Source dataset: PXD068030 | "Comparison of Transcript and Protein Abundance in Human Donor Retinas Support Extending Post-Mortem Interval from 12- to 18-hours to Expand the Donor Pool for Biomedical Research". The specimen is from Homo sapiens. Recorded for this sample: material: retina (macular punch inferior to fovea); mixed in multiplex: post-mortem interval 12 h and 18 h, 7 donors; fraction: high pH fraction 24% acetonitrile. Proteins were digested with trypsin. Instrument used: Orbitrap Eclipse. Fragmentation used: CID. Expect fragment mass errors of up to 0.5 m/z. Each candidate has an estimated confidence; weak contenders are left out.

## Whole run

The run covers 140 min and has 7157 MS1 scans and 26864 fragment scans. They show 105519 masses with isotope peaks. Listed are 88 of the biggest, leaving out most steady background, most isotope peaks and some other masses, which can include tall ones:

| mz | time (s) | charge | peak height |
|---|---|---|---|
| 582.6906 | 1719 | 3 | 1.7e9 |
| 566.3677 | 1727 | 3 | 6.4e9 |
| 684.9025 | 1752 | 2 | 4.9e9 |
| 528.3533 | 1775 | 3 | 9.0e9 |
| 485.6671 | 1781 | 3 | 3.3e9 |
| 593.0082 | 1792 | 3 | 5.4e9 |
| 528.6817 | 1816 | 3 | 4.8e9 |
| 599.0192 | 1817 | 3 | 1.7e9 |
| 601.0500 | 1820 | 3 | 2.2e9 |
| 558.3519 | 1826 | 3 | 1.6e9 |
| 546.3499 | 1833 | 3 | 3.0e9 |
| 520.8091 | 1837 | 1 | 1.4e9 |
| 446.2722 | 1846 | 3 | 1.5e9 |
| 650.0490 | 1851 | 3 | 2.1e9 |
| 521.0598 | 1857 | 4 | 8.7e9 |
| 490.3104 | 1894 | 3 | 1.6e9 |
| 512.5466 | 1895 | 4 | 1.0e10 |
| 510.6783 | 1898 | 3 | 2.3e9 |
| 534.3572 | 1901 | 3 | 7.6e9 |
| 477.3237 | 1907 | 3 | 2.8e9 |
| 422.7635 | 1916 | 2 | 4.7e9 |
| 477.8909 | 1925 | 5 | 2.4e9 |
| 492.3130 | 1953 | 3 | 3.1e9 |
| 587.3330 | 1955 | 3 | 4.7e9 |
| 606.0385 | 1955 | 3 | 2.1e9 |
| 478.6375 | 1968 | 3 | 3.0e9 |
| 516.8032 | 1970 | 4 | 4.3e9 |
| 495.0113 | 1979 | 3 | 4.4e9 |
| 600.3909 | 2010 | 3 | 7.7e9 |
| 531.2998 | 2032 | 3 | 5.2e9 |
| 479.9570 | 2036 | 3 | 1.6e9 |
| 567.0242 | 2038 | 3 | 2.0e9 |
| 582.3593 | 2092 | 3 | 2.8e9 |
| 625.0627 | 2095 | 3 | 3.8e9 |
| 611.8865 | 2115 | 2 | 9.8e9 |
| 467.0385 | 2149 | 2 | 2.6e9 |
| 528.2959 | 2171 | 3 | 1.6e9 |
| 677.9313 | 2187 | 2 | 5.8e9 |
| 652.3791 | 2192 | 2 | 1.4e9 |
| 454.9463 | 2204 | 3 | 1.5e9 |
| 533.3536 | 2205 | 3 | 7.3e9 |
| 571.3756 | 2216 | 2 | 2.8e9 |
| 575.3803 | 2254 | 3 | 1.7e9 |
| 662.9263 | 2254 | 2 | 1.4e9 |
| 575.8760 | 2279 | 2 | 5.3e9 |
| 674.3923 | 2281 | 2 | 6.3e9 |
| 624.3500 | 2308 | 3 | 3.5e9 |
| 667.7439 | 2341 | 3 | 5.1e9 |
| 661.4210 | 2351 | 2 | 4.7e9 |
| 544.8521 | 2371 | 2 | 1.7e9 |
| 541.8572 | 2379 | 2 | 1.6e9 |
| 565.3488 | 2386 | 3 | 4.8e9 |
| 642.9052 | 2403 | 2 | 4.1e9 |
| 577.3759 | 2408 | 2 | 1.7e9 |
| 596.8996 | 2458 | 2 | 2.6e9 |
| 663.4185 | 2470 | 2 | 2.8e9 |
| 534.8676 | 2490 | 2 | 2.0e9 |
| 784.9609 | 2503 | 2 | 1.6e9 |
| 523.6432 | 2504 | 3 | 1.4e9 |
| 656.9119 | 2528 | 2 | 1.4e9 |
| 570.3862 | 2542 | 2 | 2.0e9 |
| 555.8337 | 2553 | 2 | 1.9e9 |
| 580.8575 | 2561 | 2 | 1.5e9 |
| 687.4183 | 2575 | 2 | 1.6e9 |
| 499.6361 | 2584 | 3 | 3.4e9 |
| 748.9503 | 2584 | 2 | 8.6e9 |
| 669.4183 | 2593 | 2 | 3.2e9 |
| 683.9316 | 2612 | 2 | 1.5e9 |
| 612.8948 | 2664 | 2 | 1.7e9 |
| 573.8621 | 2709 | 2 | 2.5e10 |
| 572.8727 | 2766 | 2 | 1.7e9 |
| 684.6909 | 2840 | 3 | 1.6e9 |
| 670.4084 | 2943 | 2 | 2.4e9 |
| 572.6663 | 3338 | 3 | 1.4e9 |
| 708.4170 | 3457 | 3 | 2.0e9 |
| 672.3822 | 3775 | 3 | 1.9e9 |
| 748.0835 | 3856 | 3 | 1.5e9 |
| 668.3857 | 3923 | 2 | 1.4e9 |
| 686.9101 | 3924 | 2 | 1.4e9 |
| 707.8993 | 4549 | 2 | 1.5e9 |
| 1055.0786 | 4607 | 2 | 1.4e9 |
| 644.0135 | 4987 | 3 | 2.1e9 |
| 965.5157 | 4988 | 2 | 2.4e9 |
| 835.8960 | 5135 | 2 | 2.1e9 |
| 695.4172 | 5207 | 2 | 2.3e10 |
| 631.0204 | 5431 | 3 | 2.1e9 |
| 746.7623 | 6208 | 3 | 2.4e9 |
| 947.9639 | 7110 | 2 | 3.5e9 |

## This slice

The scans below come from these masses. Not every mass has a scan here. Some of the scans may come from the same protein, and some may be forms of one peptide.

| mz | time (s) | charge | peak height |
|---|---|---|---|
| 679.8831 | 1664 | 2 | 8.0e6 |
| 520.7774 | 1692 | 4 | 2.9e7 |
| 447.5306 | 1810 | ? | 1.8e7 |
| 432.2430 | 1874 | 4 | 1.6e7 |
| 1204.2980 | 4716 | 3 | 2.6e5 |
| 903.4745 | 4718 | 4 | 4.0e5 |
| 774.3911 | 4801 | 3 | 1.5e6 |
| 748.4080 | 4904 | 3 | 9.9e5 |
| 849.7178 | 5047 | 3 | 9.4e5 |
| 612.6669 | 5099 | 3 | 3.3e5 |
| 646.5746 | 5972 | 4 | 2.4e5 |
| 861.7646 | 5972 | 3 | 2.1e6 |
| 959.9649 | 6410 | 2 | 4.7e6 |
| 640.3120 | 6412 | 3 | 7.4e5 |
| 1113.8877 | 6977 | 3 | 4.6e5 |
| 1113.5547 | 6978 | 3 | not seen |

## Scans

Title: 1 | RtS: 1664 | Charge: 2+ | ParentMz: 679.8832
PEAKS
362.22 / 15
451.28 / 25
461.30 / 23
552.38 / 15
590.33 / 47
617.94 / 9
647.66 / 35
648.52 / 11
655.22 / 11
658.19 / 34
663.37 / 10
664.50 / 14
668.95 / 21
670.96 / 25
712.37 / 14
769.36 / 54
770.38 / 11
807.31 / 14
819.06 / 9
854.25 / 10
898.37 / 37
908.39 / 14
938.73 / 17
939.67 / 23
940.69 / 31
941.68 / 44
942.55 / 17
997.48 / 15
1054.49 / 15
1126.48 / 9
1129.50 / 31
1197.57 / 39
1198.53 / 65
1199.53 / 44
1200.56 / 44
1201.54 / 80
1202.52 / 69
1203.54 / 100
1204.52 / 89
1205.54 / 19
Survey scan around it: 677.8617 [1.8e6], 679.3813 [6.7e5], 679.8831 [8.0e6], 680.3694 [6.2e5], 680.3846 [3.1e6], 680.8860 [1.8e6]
Candidate: [TMTpro]-GVEGC[Carbamidomethyl]TK[TMTpro] (almost certain)
From: CD81 antigen (CD81, P60033)
Peak labels: 362.22 (b1), 451.28 (y1), 461.30 (b2), 552.38 (y2), 590.33 (b3), 670.96 (p-H2O^2+), 712.37 (y3), 769.36 (y4), 770.38 (y4 13C), 807.31 (b5), 898.37 (y5), 908.39 (b6), 997.48 (y6)

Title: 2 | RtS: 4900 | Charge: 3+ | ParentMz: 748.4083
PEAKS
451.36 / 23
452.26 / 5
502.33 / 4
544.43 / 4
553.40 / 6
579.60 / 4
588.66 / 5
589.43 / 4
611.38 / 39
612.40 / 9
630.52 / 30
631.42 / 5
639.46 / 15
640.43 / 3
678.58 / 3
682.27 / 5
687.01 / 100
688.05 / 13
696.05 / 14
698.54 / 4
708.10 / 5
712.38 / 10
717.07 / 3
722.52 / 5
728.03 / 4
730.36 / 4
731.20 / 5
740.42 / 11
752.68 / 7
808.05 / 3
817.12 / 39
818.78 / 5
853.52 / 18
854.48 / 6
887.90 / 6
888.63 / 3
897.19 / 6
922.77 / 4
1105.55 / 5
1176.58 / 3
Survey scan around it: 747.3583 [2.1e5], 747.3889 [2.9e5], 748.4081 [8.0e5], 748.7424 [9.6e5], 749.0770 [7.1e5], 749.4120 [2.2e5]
Candidate: [TMTpro]-LQDEDTVATLLEC[Carbamidomethyl]K[TMTpro] (highly likely)
From: 2',3'-cyclic-nucleotide 3'-phosphodiesterase (CNP, P09543)
Peak labels: 451.36 (y1), 452.26 (y1 13C), 544.43 (b7-H2O^2+), 553.40 (b7^2+), 611.38 (y2), 612.40 (y2 13C), 630.52 (b9-H2O^2+), 639.46 (b9^2+), 687.01 (b10-H2O^2+), 696.05 (b10^2+), 740.42 (y3), 752.68 (b11^2+), 808.05 (b12-H2O^2+), 817.12 (b12^2+), 853.52 (y4), 854.48 (y4 13C), 897.19 (b13^2+), 1105.55 (b7), 1176.58 (b8)

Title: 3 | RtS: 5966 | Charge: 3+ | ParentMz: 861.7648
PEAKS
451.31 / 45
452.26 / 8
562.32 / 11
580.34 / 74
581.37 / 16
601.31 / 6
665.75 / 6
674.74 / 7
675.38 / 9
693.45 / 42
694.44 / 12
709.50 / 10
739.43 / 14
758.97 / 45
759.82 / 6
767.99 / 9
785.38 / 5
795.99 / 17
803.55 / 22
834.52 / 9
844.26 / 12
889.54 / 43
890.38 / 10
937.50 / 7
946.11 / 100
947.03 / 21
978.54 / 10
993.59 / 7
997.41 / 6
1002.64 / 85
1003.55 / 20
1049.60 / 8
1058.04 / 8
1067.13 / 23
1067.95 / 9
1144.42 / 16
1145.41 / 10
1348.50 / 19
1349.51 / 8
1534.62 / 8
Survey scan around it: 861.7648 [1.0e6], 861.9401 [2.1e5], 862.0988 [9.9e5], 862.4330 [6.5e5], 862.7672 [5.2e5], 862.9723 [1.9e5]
Candidate: [TMTpro]-DSDMEDFGFSVADGLLEK[TMTpro] (highly likely)
From: Glutamate receptor-interacting protein 1 (GRIP1, Q9Y3R0)
Peak labels: 451.31 (y1), 452.26 (y1 13C), 562.32 (y2-H2O), 580.34 (y2), 581.37 (y2 13C), 601.31 (b8^2+), 665.75 (b9-H2O^2+), 674.74 (b9^2+), 693.45 (y3), 694.44 (y3 13C), 709.50 (b10-H2O^2+), 758.97 (b11-H2O^2+), 767.99 (b11^2+), 803.55 (b12^2+), 889.54 (b14^2+), 946.11 (b15^2+), 978.54 (y6), 993.59 (b16-H2O^2+), 997.41 (b6), 1002.64 (b16^2+), 1049.60 (y7), 1058.04 (b17-H2O^2+), 1067.13 (b17^2+), 1144.42 (b7), 1145.41 (b7 13C), 1348.50 (b9), 1349.51 (b9 13C), 1534.62 (b11)

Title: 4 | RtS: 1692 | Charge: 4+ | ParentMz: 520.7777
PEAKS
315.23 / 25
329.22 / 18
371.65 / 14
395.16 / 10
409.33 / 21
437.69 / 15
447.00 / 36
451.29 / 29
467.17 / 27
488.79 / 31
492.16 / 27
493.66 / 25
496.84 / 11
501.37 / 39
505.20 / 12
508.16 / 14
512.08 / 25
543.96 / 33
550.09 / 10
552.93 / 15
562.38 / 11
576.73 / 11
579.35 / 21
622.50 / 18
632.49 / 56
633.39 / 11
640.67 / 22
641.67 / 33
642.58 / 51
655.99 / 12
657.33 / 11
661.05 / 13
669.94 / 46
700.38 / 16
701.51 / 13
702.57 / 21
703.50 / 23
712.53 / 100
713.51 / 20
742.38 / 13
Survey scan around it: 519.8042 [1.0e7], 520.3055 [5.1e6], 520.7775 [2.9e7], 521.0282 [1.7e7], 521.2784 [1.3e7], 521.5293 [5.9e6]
Candidate: [TMTpro]-NTHC[Carbamidomethyl]SSLPHYQK[TMTpro] (almost certain)
From: Matrin-3 (MATR3, P43243)
Peak labels: 329.22 (b3^2+), 409.33 (b4^2+), 447.00 (b9^3+), 451.29 (y1), 488.79 (y5^2+), 501.37 (b10^3+), 543.96 (b7-H2O^2+ or b11^3+), 552.93 (b7^2+), 562.38 (y2-NH3), 579.35 (y2), 632.49 (y8^2+), 657.33 (b3), 669.94 (b9^2+), 712.53 (y9^2+), 742.38 (y3)

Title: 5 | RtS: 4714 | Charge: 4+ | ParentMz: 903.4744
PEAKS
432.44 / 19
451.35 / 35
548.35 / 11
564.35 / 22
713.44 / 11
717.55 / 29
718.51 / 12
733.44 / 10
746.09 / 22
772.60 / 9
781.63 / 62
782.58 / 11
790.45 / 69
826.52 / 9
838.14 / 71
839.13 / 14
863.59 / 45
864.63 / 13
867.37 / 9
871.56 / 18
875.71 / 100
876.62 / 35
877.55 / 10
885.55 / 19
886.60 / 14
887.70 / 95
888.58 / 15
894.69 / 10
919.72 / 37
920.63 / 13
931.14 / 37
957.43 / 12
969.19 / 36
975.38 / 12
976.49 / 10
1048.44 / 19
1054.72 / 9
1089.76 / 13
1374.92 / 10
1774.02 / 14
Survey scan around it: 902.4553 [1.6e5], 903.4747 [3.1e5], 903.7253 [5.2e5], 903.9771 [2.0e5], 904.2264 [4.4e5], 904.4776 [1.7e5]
Candidate: [TMTpro]-QVSVTNDGSQLGALVSPEC[Carbamidomethyl]GDLSEPTTLK[TMTpro] (highly likely)
From: IQ motif and SEC7 domain-containing protein 1 (IQSEC1, Q6DN90)
Peak labels: 432.44 (y5^2+), 451.35 (y1), 564.35 (y2), 717.55 (b11^2+), 746.09 (b12^2+), 781.63 (b13^2+), 838.14 (b14^2+), 863.59 (y5), 864.63 (y5 13C), 887.70 (b15^2+), 919.72 (y14^2+), 931.14 (b16^2+), 969.19 (y15^2+), 1048.44 (b7), 1089.76 (y18^2+), 1374.92 (b24^2+), 1774.02 (b15)

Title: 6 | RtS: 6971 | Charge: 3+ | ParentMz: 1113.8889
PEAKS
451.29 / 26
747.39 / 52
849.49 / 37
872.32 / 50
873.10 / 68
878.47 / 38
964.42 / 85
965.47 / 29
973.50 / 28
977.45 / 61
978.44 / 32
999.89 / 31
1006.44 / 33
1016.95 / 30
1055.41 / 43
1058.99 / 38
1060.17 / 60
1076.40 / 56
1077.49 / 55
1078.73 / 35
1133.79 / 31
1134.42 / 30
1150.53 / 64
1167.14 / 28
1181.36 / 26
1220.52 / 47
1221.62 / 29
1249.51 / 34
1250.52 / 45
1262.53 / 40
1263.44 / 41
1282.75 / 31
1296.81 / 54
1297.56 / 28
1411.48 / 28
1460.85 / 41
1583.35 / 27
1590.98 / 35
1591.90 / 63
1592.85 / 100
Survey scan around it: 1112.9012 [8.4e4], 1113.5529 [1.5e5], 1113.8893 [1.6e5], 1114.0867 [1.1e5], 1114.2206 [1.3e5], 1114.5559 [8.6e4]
Candidate: [TMTpro]-DVLDC[Carbamidomethyl]VVDEMDFSTMELDEALRK[TMTpro] at M+1 (about even)
From: IQ motif and SEC7 domain-containing protein 1 (IQSEC1, Q6DN90), if the peptide is right
Peak labels: 451.29 (y1), 747.39 (b4), 872.32 (y12^2+ or b12^2+), 1006.44 (b6), 1060.17 (y15^2+), 1167.14 (y17^2+), 1220.52 (b8), 1221.62 (b8 13C), 1296.81 (y19^2+)

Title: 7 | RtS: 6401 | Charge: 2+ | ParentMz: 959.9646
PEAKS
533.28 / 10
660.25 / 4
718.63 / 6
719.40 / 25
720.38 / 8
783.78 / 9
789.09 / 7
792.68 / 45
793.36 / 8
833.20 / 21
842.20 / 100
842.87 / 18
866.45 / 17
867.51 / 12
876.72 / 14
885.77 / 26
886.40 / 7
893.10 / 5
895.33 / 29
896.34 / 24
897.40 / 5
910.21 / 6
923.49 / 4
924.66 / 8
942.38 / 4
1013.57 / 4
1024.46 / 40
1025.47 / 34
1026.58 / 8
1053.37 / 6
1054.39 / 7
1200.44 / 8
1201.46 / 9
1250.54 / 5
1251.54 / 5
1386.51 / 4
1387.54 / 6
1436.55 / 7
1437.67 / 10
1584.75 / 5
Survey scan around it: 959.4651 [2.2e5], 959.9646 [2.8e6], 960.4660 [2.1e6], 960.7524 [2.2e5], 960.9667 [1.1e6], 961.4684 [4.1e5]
Candidate: [TMTpro]-DIWFGTPEGEFVSM (almost certain)
From: Malate dehydrogenase, cytoplasmic (MDH1, P40925)
Peak labels: 533.28 (b2), 719.40 (b3), 720.38 (b3 13C), 866.45 (b4), 867.51 (b4 13C), 895.33 (y8), 923.49 (b5), 1024.46 (b6), 1053.37 (y10), 1200.44 (y11), 1250.54 (b8), 1251.54 (b8 13C), 1386.51 (y12), 1436.55 (b10)

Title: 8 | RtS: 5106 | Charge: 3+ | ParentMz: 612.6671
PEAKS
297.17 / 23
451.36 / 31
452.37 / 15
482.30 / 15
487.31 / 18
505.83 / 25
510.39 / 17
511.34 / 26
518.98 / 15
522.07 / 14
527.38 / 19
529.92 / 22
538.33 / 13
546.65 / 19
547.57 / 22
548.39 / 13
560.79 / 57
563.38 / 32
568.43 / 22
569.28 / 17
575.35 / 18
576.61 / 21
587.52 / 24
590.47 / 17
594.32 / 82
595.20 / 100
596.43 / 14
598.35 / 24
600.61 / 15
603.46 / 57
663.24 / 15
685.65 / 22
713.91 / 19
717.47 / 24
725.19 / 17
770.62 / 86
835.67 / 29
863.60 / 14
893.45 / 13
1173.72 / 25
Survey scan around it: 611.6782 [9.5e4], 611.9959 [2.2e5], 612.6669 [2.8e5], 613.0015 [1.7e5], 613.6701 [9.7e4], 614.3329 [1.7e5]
Candidate: [TMTpro]-IGPYQPNVPVGIDY (about even)
From: Matrin-3 (MATR3, P43243), if the peptide is right
Peak labels: 297.17 (y2), 587.52 (b8^2+), 663.24 (y6), 685.65 (b10^2+), 713.91 (b11^2+), 717.47 (b4-H2O), 770.62 (b12^2+), 863.60 (b5), 1173.72 (b8)

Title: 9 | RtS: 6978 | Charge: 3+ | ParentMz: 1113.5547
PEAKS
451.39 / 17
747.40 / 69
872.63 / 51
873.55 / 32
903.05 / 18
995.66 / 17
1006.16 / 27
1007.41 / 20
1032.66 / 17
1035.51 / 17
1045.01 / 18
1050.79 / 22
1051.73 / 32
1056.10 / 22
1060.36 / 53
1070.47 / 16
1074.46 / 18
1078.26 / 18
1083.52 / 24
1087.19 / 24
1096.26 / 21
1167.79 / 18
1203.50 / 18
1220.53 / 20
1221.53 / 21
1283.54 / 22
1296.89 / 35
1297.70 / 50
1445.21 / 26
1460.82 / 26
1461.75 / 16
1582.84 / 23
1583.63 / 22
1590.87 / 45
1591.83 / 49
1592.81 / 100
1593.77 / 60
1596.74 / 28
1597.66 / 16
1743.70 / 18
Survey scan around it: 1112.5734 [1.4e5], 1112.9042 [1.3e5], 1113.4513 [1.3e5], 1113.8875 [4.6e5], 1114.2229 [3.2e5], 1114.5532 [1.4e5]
Candidate: [TMTpro]-DVLDC[Carbamidomethyl]VVDEMDFSTMELDEALRK[TMTpro] (highly likely)
From: IQ motif and SEC7 domain-containing protein 1 (IQSEC1, Q6DN90)
Peak labels: 451.39 (y1), 747.40 (b4), 872.63 (y12^2+), 903.05 (y20^3+), 995.66 (y14^2+), 1035.51 (y6), 1060.36 (y15^2+), 1096.26 (b16^2+), 1220.53 (b8), 1296.89 (y19^2+), 1596.74 (y11), 1597.66 (y11 13C), 1743.70 (y12)

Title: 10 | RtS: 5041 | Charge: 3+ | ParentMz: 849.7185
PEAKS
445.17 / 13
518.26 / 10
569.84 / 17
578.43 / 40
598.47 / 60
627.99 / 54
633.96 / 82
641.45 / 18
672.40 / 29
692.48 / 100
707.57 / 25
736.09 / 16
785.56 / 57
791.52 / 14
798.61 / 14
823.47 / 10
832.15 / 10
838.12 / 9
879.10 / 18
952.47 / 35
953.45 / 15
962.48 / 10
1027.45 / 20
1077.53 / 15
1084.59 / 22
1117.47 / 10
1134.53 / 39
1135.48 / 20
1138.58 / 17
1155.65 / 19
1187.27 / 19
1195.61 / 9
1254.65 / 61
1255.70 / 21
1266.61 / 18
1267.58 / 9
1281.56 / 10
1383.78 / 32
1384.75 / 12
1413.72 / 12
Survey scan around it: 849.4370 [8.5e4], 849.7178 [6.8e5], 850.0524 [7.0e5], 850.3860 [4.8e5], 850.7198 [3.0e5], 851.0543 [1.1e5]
Candidate: [TMTpro]-C[Carbamidomethyl]INMEWGAFGDNGC[Carbamidomethyl]LDDIR (almost certain)
From: Hexokinase-1 (HK1, P19367)
Peak labels: 518.26 (y4), 569.84 (b6^2+), 578.43 (b2), 598.47 (b7^2+), 633.96 (b8^2+), 641.45 (y11^2+), 692.48 (b3), 707.57 (b9^2+), 736.09 (b10^2+), 791.52 (y6), 798.61 (y14^2+), 823.47 (b4), 879.10 (b13^2+), 952.47 (b5), 953.45 (b5 13C), 962.48 (y8), 1077.53 (y9), 1117.47 (y10-NH3), 1134.53 (y10), 1135.48 (y10 13C), 1138.58 (b6), 1187.27 (b18^2+), 1195.61 (b7), 1266.61 (b8), 1267.58 (b8 13C), 1281.56 (y11), 1413.72 (b9)

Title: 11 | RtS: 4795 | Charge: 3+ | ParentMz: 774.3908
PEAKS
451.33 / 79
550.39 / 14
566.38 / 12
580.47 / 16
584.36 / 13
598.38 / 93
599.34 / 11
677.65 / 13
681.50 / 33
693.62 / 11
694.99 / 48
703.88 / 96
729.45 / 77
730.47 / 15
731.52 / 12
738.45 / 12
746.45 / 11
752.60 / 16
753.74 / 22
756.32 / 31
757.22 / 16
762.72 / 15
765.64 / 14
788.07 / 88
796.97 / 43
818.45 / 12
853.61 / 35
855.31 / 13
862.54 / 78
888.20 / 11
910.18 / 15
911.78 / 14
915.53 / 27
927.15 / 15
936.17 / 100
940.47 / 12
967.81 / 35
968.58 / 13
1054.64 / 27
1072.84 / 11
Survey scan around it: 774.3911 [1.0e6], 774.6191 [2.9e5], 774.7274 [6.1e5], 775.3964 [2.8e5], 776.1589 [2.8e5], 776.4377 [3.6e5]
Candidate: [TMTpro]-SPLEDETDNTWMFK[TMTpro] (highly likely)
From: Uncharacterized protein KIAA1671 (KIAA1671, Q9BY89)
Peak labels: 451.33 (y1), 580.47 (y2-H2O), 584.36 (b3-H2O), 598.38 (y2), 599.34 (y2 13C), 694.99 (b10-H2O^2+), 703.88 (b10^2+), 729.45 (y3), 730.47 (y3 13C), 738.45 (y9^2+), 788.07 (b11-H2O^2+), 796.97 (b11^2+), 818.45 (a5), 853.61 (b12-H2O^2+), 862.54 (b12^2+), 915.53 (y4), 927.15 (b13-H2O^2+), 936.17 (b13^2+)

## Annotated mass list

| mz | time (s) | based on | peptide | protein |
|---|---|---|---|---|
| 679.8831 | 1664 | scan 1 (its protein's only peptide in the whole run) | [TMTpro]-GVEGC[Carbamidomethyl]TK[TMTpro] | CD81 (rests on one peptide) |
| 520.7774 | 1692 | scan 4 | [TMTpro]-NTHC[Carbamidomethyl]SSLPHYQK[TMTpro] | MATR3 |
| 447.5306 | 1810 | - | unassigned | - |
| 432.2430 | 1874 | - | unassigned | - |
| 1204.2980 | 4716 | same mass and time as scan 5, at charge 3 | [TMTpro]-QVSVTNDGSQLGALVSPEC[Carbamidomethyl]GDLSEPTTLK[TMTpro] | IQSEC1 |
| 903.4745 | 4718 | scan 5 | [TMTpro]-QVSVTNDGSQLGALVSPEC[Carbamidomethyl]GDLSEPTTLK[TMTpro] | IQSEC1 |
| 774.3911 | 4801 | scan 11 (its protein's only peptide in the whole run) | [TMTpro]-SPLEDETDNTWMFK[TMTpro] | KIAA1671 (rests on one peptide) |
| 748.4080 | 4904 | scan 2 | [TMTpro]-LQDEDTVATLLEC[Carbamidomethyl]K[TMTpro] | CNP |
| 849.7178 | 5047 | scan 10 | [TMTpro]-C[Carbamidomethyl]INMEWGAFGDNGC[Carbamidomethyl]LDDIR | HK1 |
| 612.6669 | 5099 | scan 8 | [TMTpro]-IGPYQPNVPVGIDY (uncertain) | MATR3, if the peptide is right |
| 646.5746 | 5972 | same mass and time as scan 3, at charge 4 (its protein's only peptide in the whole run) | [TMTpro]-DSDMEDFGFSVADGLLEK[TMTpro] | GRIP1 (rests on one peptide) |
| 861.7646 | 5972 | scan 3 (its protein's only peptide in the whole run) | [TMTpro]-DSDMEDFGFSVADGLLEK[TMTpro] | GRIP1 (rests on one peptide) |
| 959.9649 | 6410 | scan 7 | [TMTpro]-DIWFGTPEGEFVSM | MDH1 |
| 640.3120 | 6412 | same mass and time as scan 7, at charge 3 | [TMTpro]-DIWFGTPEGEFVSM | MDH1 |
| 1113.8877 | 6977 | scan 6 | [TMTpro]-DVLDC[Carbamidomethyl]VVDEMDFSTMELDEALRK[TMTpro] at M+1 (uncertain) | IQSEC1, if the peptide is right |
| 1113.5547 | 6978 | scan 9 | [TMTpro]-DVLDC[Carbamidomethyl]VVDEMDFSTMELDEALRK[TMTpro] | IQSEC1 |

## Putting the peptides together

- Scans 5 and 9: 2 peptides of IQ motif and SEC7 domain-containing protein 1 (IQSEC1, Q6DN90). These scans cover residues 196-224 and 588-610 of its 963 residues. Scan 6 may belong here too.